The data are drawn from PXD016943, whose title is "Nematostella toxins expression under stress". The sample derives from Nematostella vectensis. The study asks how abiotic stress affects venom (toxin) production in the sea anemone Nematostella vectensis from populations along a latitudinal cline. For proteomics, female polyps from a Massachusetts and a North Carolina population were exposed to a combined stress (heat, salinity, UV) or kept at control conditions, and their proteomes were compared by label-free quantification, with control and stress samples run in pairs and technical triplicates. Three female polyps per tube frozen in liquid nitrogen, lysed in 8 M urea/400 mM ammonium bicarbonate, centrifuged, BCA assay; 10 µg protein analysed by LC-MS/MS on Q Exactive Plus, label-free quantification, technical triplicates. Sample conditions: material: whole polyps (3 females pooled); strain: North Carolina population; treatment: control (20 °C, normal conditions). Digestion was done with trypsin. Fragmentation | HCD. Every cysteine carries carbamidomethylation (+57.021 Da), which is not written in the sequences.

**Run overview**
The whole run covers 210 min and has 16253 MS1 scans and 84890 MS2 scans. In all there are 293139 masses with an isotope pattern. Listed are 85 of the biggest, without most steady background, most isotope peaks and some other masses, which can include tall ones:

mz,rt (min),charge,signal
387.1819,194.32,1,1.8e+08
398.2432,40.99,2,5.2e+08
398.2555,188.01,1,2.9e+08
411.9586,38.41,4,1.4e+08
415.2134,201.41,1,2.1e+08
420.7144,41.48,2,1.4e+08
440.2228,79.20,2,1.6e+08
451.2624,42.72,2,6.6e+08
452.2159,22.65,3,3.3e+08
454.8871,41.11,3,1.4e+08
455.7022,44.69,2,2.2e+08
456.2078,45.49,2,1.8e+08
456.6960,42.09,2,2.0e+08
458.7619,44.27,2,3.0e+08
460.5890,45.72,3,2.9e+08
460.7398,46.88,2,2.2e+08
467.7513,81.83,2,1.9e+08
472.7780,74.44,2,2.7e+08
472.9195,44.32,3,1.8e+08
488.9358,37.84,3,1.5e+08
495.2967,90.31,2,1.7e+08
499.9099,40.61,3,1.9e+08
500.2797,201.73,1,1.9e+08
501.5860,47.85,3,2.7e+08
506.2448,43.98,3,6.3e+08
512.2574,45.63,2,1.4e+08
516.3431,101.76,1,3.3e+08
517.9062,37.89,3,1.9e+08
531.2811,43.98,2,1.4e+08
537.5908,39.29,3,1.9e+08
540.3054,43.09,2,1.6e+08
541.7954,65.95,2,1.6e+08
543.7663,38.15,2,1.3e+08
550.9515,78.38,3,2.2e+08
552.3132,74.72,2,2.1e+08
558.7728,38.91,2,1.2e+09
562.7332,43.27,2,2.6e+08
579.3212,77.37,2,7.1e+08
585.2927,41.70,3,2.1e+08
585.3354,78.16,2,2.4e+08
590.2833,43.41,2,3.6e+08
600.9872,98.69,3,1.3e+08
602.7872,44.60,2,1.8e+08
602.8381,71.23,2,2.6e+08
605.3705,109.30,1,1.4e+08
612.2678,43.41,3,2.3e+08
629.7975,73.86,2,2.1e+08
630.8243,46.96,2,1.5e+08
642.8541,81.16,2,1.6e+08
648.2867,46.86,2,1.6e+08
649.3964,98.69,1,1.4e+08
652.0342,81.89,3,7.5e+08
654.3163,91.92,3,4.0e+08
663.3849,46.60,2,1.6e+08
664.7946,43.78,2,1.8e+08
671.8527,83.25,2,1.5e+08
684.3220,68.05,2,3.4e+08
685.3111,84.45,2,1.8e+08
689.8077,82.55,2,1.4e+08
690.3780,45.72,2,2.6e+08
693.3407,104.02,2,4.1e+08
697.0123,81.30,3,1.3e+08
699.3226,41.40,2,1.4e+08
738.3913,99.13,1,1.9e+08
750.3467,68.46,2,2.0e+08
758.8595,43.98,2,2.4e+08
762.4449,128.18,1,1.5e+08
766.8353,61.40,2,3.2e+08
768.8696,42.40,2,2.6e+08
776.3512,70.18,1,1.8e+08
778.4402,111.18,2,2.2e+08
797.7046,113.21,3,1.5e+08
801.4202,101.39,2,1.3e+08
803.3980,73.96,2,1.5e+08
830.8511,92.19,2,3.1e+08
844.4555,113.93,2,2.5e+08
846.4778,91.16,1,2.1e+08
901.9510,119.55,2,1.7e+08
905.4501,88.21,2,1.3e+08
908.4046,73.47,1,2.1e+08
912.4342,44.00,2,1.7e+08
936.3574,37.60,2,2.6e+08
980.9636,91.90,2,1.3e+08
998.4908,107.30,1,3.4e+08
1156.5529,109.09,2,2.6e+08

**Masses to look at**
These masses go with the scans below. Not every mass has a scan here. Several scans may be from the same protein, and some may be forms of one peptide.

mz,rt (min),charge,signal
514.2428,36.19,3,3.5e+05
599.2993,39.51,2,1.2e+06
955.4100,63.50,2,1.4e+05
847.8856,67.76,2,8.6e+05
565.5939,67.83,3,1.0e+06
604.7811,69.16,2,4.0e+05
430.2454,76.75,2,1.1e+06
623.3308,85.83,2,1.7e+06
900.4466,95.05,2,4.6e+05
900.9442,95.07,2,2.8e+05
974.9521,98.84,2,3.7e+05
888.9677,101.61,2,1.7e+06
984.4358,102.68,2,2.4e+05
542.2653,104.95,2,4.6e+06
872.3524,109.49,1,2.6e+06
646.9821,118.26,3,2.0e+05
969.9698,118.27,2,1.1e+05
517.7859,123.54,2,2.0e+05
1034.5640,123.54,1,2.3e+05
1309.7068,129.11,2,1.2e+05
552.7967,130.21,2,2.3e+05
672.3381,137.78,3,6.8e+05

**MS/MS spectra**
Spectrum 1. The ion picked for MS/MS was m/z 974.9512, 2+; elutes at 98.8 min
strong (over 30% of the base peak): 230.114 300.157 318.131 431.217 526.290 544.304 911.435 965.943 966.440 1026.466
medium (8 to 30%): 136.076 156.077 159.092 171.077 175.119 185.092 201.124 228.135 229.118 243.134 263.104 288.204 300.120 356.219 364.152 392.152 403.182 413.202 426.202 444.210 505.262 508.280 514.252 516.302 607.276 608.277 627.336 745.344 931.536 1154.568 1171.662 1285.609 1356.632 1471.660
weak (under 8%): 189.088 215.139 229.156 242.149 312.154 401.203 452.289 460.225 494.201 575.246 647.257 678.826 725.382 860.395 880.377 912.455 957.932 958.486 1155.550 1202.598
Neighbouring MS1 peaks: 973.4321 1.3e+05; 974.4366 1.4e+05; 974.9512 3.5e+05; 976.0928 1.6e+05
Annotation: prec-NH3(2+) = 966.440, b2 = 230.114, prec-H2O(2+) = 965.943, y7 = 911.435, y8 = 1026.466, y11 = 1356.632, y1 = 175.119, y9 = 1154.568, y10 = 1285.609, y12 = 1471.660, int TFD = 364.152, y11(2+) = 678.826, b6-NH3 = 647.257, b4-H2O = 460.225, b5-H2O = 575.246, y5 = 725.382, y14(2+) = 860.395
Putative peptide: QTTFDAMKDGEQFFQR
Est. probability: 99%
Alternative assignments: none

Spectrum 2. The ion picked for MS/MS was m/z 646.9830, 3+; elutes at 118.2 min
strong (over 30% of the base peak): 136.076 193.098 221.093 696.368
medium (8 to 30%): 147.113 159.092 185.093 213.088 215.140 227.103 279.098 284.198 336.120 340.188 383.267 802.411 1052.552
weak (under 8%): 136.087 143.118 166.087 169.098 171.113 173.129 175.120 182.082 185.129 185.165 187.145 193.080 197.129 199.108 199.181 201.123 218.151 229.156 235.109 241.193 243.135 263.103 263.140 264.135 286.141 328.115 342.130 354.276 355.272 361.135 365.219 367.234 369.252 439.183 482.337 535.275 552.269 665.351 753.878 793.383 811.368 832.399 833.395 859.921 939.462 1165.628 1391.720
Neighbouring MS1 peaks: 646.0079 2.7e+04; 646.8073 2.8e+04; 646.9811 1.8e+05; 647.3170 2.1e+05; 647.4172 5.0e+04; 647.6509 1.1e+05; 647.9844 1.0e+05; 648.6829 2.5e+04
Annotation: a2 = 193.098, immonium Y = 136.076, y12(2+) = 696.368, b2 = 221.093, y14(2+) = 802.411, b3 = 336.120, int DP = 213.088, y9 = 1052.552, int PE = 227.103, int PEI = 340.188, int YD = 279.098, int EI-CO = 215.140, y1 = 147.113, int DP-CO = 185.093, y7 = 811.368, y8 = 939.462, y2-NH3 = 201.123, y2 = 218.151, int DPD = 328.115, int ILK = 355.272, y3 = 365.219, int PDPE = 439.183, y15(2+) = 859.921, y12 = 1391.720, int EI = 243.135, int PDPEI = 552.269, y10 = 1165.628, y13(2+) = 753.878, int PE-CO = 199.108, y14(3+) = 535.275, int DPE = 342.130, int PDPEIL = 665.351
Putative peptide: GYDPDPEILKDAMEFAK
Est. probability: 99%
Alternative assignments: none

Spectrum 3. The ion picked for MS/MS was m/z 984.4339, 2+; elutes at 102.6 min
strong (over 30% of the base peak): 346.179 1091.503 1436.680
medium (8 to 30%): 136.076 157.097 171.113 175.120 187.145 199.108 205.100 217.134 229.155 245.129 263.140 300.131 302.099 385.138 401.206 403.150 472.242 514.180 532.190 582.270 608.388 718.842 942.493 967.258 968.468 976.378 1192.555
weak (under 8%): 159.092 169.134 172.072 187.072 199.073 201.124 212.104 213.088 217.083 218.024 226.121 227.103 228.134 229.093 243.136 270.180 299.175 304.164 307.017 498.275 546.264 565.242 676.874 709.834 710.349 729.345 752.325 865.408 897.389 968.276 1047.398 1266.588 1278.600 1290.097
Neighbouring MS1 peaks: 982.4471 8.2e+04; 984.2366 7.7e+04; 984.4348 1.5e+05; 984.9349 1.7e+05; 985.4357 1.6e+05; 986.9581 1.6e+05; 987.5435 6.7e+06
Annotation: y12 = 1436.680, y9 = 1091.503, int PFT = 346.179, int PF = 245.129, b5-H2O = 514.180, b3 = 302.099, y10 = 1192.555, y12(2+) = 718.842, int TP-CO = 171.113, b4-H2O = 385.138, y1 = 175.120, b4 = 403.150, int TP = 199.108, b5 = 532.190, int PF-CO = 217.134, b2 = 187.072, int EP = 227.103, y2 = 304.164, int DT-H2O = 199.073, y6 = 752.325, y7 = 865.408, y12-H2O(2+) = 709.834, int EL = 243.136, y9(2+) = 546.264, int DT = 217.083
Putative peptide: ADDTEPFTPELTESMER
Est. probability: 99%
Alternative assignments: none

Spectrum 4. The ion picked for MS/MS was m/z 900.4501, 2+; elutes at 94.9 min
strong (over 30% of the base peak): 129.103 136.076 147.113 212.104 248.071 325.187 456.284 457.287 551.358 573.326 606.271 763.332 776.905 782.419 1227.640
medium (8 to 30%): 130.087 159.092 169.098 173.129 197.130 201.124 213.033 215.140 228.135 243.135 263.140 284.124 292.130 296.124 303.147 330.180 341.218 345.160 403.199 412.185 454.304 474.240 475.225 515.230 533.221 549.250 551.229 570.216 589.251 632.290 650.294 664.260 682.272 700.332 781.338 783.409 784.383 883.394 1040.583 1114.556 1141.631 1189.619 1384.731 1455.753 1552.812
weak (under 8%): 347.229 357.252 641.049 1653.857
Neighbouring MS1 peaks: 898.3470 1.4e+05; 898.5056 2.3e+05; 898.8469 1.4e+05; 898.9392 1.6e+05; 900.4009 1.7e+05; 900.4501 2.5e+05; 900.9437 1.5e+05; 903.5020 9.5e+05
Annotation: y5 = 551.358, y14(2+) = 776.905, y1-H2O = 129.103, y1 = 147.113, b2 = 248.071, int PAD = 284.124, y14 = 1552.812, y4 = 454.304, int PADQ = 412.185, y10 = 1141.631, y1-NH3 = 130.087, y9 = 1040.583, y12 = 1384.731, y13 = 1455.753, y3 = 357.252
Putative peptide: SCPADQTLDFNPPPLK
Est. probability: 90%
Alternative assignments: none

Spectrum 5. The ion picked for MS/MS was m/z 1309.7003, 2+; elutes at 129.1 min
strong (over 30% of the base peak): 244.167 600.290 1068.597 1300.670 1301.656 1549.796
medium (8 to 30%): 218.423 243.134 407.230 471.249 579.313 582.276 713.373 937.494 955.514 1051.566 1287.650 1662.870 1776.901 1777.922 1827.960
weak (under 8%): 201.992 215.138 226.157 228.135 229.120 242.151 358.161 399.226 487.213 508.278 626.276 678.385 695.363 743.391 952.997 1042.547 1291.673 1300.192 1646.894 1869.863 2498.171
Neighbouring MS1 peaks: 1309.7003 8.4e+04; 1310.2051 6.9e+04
Annotation: y14 = 1549.796, y2 = 244.167, b9 = 1068.597, prec-NH3(2+) = 1300.670, b5 = 600.290, b6 = 713.373, y5 = 579.313, y3 = 407.230, b8 = 955.514, y16 = 1776.901, b2 = 243.134, y15 = 1662.870, b5-H2O = 582.276, b4 = 471.249, b8-H2O = 937.494, b9-NH3 = 1051.566, int LDE = 358.161, y2-H2O = 226.157, prec-H2O(2+) = 1300.192, int PVQEGD = 626.276, a2 = 215.138, y4 = 508.278, y6 = 678.385, int LD = 229.120, b6-H2O = 695.363, int NL = 228.135
Putative peptide: ELLDEIKNLPVQEGDVFVATYPK isolated at M+1
Est. probability: 99%
Alternative assignments: none

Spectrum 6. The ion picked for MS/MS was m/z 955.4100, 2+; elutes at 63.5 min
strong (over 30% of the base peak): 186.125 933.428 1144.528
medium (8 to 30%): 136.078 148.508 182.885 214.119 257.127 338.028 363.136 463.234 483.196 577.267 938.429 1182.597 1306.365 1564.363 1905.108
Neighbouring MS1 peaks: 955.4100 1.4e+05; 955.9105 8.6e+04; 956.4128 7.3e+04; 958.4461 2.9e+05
Annotation: y10 = 1144.528, y8 = 933.428, a2 = 186.125, y4 = 463.234, b2 = 214.119, immonium Y = 136.078
Putative peptide: NVDNCYPNPCVNGVCK
Est. probability: 90%
Alternative assignments: none

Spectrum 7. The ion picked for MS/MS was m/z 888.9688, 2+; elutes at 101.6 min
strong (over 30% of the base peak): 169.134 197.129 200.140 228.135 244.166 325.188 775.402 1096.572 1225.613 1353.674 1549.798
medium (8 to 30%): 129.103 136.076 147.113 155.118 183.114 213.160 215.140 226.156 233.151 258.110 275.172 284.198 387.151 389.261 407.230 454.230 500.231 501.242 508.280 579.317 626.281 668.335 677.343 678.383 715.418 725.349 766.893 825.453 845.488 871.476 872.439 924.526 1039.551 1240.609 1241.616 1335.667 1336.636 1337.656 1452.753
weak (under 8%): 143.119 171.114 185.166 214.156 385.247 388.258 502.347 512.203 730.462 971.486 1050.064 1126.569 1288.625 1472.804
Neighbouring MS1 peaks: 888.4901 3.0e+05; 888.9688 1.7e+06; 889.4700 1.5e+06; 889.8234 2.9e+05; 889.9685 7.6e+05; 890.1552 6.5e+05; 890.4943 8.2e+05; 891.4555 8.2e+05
Annotation: a2 = 200.140, b3 = 325.188, y14(2+) = 775.402, int PV-CO = 169.134, y2 = 244.166, y10 = 1096.572, int PV = 197.129, y12 = 1353.674, y11 = 1225.613, y14 = 1549.798, b2 = 228.135, y5 = 579.317, int PVQE = 454.230, y7 = 825.453, y12-H2O(2+) = 668.335, y3 = 407.230, y12-NH3 = 1336.636, y1-H2O = 129.103, immonium Y = 136.076, y6 = 678.383, int PVQEGD = 626.281, y4 = 508.280, int QE = 258.110, y13 = 1452.753, y8 = 924.526, y1 = 147.113, y12(2+) = 677.343, y12-H2O = 1335.667, y9 = 1039.551, y2-H2O = 226.156, y14-NH3(2+) = 766.893, int VA = 171.114, int VA-CO = 143.119
Putative peptide: NLPVQEGDVFVATYPK
Est. probability: 99%
Alternative assignments: none

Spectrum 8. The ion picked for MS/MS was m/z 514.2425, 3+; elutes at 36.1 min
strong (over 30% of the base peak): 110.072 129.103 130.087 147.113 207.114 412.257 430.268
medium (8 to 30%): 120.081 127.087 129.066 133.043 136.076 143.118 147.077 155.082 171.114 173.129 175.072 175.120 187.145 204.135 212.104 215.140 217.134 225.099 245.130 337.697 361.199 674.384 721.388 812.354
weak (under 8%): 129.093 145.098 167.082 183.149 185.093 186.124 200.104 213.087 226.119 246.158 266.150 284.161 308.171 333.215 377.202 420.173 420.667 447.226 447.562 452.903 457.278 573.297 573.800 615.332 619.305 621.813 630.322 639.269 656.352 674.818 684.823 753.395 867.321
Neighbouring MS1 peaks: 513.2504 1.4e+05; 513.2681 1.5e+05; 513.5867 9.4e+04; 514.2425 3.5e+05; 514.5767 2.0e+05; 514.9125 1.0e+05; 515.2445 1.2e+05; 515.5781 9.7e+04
Annotation: y1-H2O = 129.103, y1 = 147.113, immonium H = 110.072, y4-H2O = 412.257, y1-NH3 = 130.087, y4 = 430.268, immonium F = 120.081, a2 = 147.077, y6 = 674.384, y6(2+) = 337.697, b2 = 175.072, int PSV = 284.161, y12-H2O(2+) = 674.818, b8 = 867.321, int PSV-H2O = 266.150, y11(2+) = 619.305, b12-H2O(2+) = 639.269, y3 = 333.215
Putative peptide: SSESHSDHPFPSVK
Est. probability: 85%
Alternative assignments: none

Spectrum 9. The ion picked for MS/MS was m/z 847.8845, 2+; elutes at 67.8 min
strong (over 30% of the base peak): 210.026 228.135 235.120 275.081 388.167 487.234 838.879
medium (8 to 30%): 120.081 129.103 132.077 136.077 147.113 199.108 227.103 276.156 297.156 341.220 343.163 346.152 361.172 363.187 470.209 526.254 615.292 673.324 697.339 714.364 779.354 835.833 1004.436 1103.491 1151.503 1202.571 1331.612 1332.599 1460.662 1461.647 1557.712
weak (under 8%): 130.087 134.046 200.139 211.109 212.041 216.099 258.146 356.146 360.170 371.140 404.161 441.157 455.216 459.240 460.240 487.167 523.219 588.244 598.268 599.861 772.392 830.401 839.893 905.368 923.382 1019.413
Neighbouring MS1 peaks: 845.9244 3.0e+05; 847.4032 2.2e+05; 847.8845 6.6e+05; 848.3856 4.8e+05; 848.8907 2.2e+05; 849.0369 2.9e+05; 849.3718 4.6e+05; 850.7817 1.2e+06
Annotation: b2 = 235.120, prec-H2O(2+) = 838.879, immonium F = 120.081, b3-H2O = 346.152, y1-H2O = 129.103, y12 = 1460.662, y3 = 363.187, y13(2+) = 779.354, immonium Y = 136.077, y1 = 147.113, y9 = 1103.491, y4 = 526.254, y13 = 1557.712, y5 = 673.324, b11 = 1332.599, y11 = 1331.612, y10 = 1202.571, b9-H2O = 1004.436, y2 = 276.156, b10-H2O = 1151.503, y1-NH3 = 130.087, int PEEV = 455.216, int PEE = 356.146, y6 = 772.392, b8-H2O = 905.368, y2-H2O = 258.146, b8 = 923.382
Putative peptide: HPEEVTDDVFYSEK
Est. probability: 99%
Alternative assignments: none

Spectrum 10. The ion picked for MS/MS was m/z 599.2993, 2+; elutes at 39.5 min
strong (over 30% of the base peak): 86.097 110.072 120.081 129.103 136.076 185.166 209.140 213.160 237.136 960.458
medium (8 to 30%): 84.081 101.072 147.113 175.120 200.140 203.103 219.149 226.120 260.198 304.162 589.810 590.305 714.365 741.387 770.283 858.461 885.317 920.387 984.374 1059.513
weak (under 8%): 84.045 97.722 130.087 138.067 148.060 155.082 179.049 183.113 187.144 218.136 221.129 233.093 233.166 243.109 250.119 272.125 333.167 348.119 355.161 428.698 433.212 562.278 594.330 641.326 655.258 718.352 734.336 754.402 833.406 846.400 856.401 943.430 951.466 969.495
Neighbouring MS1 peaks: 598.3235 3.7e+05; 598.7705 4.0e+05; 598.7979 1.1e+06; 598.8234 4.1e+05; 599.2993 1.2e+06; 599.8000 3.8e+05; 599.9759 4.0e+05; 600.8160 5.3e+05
Annotation: immonium H = 110.072, a2 = 209.140, y7 = 960.458, b2 = 237.136, y1 = 175.120, y8 = 1059.513, y2 = 304.162, immonium Q = 101.072, immonium E-H2O = 84.045, y7-NH3 = 943.430, y5 = 718.352, y6 = 846.400, y3 = 433.212, b5(2+) = 333.167
Putative peptide: HVNQWVEER isolated at M+1
Est. probability: 99%
Alternative assignments: none

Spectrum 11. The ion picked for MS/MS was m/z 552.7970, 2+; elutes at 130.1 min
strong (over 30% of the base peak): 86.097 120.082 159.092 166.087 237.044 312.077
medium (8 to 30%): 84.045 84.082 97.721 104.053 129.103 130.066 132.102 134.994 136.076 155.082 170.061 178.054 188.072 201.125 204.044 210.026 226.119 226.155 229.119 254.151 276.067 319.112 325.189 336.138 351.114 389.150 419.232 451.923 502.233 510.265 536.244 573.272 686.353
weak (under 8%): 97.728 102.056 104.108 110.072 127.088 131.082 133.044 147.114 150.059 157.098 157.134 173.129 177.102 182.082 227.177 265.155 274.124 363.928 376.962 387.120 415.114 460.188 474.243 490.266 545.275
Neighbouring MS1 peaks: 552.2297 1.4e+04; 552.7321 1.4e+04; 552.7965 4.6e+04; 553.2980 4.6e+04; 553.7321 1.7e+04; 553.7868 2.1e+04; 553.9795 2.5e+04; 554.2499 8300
Annotation: immonium L/I = 86.097, immonium F = 120.082, y1 = 166.087, b3 = 389.150, b4 = 502.233, int PGV = 254.151, y4 = 419.232, int APG = 226.119, b6 = 686.353, int APGV = 325.189, y5 = 490.266, y2 = 265.155, a4 = 474.243, b2 = 274.124, immonium C(cam) = 133.044
Putative peptide: ICDLIAPGVF
Est. probability: 99%
Alternative assignments: none

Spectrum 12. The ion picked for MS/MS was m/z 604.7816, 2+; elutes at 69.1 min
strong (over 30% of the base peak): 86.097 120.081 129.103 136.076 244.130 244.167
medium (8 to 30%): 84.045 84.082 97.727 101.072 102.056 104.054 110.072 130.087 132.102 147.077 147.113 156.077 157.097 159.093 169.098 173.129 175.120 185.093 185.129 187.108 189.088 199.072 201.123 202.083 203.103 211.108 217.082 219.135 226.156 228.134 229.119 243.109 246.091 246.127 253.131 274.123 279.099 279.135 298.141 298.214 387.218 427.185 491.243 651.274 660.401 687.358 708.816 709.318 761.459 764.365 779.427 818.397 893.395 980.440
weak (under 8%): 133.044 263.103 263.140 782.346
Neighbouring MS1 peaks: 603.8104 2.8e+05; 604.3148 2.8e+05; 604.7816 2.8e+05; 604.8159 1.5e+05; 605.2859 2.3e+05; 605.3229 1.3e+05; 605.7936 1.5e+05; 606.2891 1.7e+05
Annotation: immonium L/I = 86.097, y1-H2O = 129.103, immonium K-NH3 = 84.082, y8 = 980.440, y5 = 651.274, b3-H2O = 298.141, y6 = 764.365, y1 = 147.113, b2 = 229.119, immonium E-H2O = 84.045, a2 = 201.123, y1-NH3 = 130.087, b2-H2O = 211.108, b4-H2O = 427.185, a1 = 102.056, y7 = 893.395, y4 = 491.243, immonium C(cam) = 133.044
Putative peptide: (ac)-SVSEICENTK
Est. probability: 99%
Alternative assignments: none

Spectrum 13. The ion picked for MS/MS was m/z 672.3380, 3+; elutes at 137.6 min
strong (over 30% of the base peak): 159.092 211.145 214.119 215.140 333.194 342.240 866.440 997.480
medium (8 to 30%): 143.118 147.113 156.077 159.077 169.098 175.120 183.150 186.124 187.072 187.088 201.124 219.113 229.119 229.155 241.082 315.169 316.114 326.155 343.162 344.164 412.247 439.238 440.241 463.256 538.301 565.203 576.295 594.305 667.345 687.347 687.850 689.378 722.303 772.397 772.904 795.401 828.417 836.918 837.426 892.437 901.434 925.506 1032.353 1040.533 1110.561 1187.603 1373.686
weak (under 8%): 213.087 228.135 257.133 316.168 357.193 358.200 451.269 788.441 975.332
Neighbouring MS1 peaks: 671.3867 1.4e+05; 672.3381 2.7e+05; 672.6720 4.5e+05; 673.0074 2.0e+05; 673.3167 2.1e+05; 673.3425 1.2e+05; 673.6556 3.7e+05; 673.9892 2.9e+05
Annotation: immonium W = 159.092, y2 = 333.194, b3 = 214.119, y1 = 147.113, y5 = 689.378, y4 = 576.295, y9 = 1187.603, y12(2+)+i = 772.904, y10(2+)+i = 687.850, y10(2+) = 687.347, y13(2+)+i = 837.426, y8 = 1040.533, y14-H2O(2+) = 892.437, y13(2+) = 836.918, b4 = 343.162, y9(2+) = 594.305, y12(2+) = 772.397, y7 = 925.506, y7(2+) = 463.256, a4 = 315.169, y14(2+) = 901.434, y10 = 1373.686, a3 = 186.124, int EEG = 316.114, y2-NH3 = 316.168, y6 = 788.441, int GLW = 357.193
Putative peptide: GGVEEGLWFDHVLGWWK
Est. probability: 99%
Alternative assignments: none

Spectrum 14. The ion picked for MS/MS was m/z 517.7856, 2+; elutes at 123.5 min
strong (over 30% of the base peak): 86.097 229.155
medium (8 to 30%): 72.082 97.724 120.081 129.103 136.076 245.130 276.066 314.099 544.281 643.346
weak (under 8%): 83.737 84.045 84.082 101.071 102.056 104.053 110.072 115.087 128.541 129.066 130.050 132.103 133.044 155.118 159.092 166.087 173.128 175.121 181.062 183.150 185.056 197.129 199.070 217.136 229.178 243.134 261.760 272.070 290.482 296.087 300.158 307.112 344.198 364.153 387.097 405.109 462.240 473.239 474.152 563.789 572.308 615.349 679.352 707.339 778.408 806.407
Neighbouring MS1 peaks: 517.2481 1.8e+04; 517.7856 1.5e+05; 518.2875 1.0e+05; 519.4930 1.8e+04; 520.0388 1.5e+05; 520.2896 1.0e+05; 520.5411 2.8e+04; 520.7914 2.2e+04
Annotation: y2 = 229.155, immonium L/I = 86.097, immonium V = 72.082, immonium Y = 136.076, b6 = 643.346, immonium F = 120.081, int PFVEA = 544.281, int PF = 245.130, b3 = 344.198, y1 = 132.103, int PFVEAY = 707.339, b5 = 572.308, int PFVE = 473.239, b2 = 197.129, b7 = 806.407, int PF-CO = 217.136, int EAY = 364.153, immonium E = 102.056, immonium E-H2O = 84.045, a6 = 615.349, int VEA = 300.158
Putative peptide: VPFVEAYPL
Est. probability: 98%
Alternative assignments: none

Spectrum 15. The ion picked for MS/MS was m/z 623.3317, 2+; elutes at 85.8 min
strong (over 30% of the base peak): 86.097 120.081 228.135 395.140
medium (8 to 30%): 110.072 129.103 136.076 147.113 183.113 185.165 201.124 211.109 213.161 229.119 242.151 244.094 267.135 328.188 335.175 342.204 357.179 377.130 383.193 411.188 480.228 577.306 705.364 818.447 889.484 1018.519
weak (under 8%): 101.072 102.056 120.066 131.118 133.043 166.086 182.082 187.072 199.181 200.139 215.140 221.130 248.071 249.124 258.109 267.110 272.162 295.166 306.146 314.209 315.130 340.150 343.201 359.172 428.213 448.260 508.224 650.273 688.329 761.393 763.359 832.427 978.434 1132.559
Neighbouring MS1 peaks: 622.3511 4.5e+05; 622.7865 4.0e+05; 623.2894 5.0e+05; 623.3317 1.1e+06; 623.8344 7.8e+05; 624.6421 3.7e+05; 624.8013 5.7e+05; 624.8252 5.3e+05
Annotation: immonium L/I = 86.097, b2 = 228.135, y9 = 1018.519, y1-H2O = 129.103, y8 = 889.484, y7 = 818.447, y6 = 705.364, b2-NH3 = 211.109, y3 = 335.175, b3 = 357.179, y5 = 577.306, y1 = 147.113, b4-NH3 = 411.188, int NEA = 315.130, y4 = 448.260, a2 = 200.139, immonium E = 102.056, y10 = 1132.559, y6-NH3 = 688.329, immonium Q = 101.072, b3-NH3 = 340.150, b4 = 428.213
Putative peptide: LNEALQELGMK
Est. probability: 99%
Alternative assignments: none

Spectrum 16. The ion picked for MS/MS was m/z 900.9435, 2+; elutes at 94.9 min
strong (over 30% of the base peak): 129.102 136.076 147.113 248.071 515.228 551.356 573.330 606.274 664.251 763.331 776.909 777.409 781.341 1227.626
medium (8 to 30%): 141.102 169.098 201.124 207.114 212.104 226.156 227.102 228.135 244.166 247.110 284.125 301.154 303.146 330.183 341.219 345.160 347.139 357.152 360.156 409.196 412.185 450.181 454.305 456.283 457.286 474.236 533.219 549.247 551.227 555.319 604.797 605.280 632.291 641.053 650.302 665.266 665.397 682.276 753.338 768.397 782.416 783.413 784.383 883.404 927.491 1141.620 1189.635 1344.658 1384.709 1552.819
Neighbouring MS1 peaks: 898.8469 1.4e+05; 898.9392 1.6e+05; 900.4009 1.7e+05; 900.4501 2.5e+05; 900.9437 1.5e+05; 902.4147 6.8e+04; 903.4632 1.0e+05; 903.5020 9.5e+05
Annotation: y5 = 551.356, b2 = 248.071, y1-H2O = 129.102, y1 = 147.113, y14(2+)+i = 777.409, y14(2+) = 776.909, y8 = 927.491, y6 = 665.397, y12 = 1384.709, y4 = 454.305, y14 = 1552.819, y10 = 1141.620, y14-NH3(2+) = 768.397
Putative peptide: SCPADQTLDFNPPPLK isolated at M+1
Est. probability: 98%
Alternative assignments: none

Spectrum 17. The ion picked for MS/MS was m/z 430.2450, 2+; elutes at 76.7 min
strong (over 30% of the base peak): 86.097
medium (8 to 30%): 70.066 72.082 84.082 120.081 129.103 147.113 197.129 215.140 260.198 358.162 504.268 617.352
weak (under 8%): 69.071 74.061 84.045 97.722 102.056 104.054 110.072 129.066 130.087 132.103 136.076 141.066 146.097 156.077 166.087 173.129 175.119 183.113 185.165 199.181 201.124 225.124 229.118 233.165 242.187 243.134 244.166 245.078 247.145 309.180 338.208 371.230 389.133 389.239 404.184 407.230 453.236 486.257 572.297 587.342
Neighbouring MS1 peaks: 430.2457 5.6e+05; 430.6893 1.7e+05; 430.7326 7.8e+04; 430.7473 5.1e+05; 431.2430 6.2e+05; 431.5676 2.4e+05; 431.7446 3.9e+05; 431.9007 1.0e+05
Annotation: immonium L/I = 86.097, y4 = 504.268, y5 = 617.352, a2 = 215.140, y1 = 147.113, y2 = 260.198, y1-H2O = 129.103, immonium K-NH3 = 84.082, int LDE = 358.162, immonium E-H2O = 84.045, int LD = 229.118, int DE = 245.078, y3-H2O = 371.230, y1-NH3 = 130.087, a1 = 102.056, b2-H2O = 225.124, y3 = 389.239, y5(2+) = 309.180, int LD-CO = 201.124, b2 = 243.134, y2-H2O = 242.187, y4-H2O = 486.257, b3-H2O = 338.208, b4-H2O = 453.236
Putative peptide: ELLDEIK
Est. probability: 98%
Alternative assignments: none

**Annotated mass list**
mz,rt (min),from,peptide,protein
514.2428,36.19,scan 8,SSESHSDHPFPSVK,ornithine carbamoyltransferase (A7RV06)
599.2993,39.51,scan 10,HVNQWVEER isolated at M+1,Serpin domain-containing protein (A7SKW7)
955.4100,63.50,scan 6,NVDNCYPNPCVNGVCK,"Sushi, von Willebrand factor type A, EGF and pentraxin domain-containing protein 1 (A7RFK1)"
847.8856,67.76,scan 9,HPEEVTDDVFYSEK,ornithine carbamoyltransferase (A7RV06)
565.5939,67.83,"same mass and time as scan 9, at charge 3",HPEEVTDDVFYSEK,ornithine carbamoyltransferase (A7RV06)
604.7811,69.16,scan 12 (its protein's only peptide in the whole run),(ac)-SVSEICENTK,KATNA1 (rests on one peptide)
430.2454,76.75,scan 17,ELLDEIK,Sulfotransferase domain-containing protein (A7S681)
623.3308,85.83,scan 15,LNEALQELGMK,Serpin domain-containing protein (A7SKW7)
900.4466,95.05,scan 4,SCPADQTLDFNPPPLK,"Sushi, von Willebrand factor type A, EGF and pentraxin domain-containing protein 1 (A7RFK1)"
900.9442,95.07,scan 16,SCPADQTLDFNPPPLK isolated at M+1,"Sushi, von Willebrand factor type A, EGF and pentraxin domain-containing protein 1 (A7RFK1)"
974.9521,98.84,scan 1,QTTFDAMKDGEQFFQR,Sulfotransferase domain-containing protein (A7S681)
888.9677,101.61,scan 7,NLPVQEGDVFVATYPK,Sulfotransferase domain-containing protein (A7S681)
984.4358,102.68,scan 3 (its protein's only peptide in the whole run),ADDTEPFTPELTESMER,Guanine nucleotide-binding protein G(O) subunit alpha (A7SUS4) (rests on one peptide)
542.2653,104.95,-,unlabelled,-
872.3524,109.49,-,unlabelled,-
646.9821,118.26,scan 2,GYDPDPEILKDAMEFAK,ornithine carbamoyltransferase (A7RV06)
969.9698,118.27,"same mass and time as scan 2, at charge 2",GYDPDPEILKDAMEFAK,ornithine carbamoyltransferase (A7RV06)
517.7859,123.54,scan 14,VPFVEAYPL,Sulfotransferase domain-containing protein (A7S681)
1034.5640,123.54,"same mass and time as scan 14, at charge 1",VPFVEAYPL,Sulfotransferase domain-containing protein (A7S681)
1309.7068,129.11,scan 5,ELLDEIKNLPVQEGDVFVATYPK isolated at M+1,Sulfotransferase domain-containing protein (A7S681)
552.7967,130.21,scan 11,ICDLIAPGVF,Serpin domain-containing protein (A7SKW7)
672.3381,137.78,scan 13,GGVEEGLWFDHVLGWWK,Sulfotransferase domain-containing protein (A7S681)

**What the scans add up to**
- Scans 1, 5, 7, 13, 14 and 17: 6 peptides of Sulfotransferase domain-containing protein (NEMVEDRAFT_v1g106239, A7S681). These scans cover residues 4-26, 54-62, 150-166 and 211-226 of its 281 residues.
- Scans 2, 8 and 9: 3 peptides of ornithine carbamoyltransferase (NEMVEDRAFT_v1g182282, A7RV06). These scans cover residues 35-48, 237-253 and 322-335 of its 369 residues.
- Scans 4, 6 and 16: 2 peptides of Sushi, von Willebrand factor type A, EGF and pentraxin domain-containing protein 1 (NEMVEDRAFT_v1g79796, A7RFK1). These scans cover residues 587-602 and 1225-1240 of its 1418 residues.
- Scans 10, 11 and 15: 3 peptides of Serpin domain-containing protein (NEMVEDRAFT_v1g122048, A7SKW7). These scans cover residues 124-132, 137-146 and 274-284 of its 374 residues.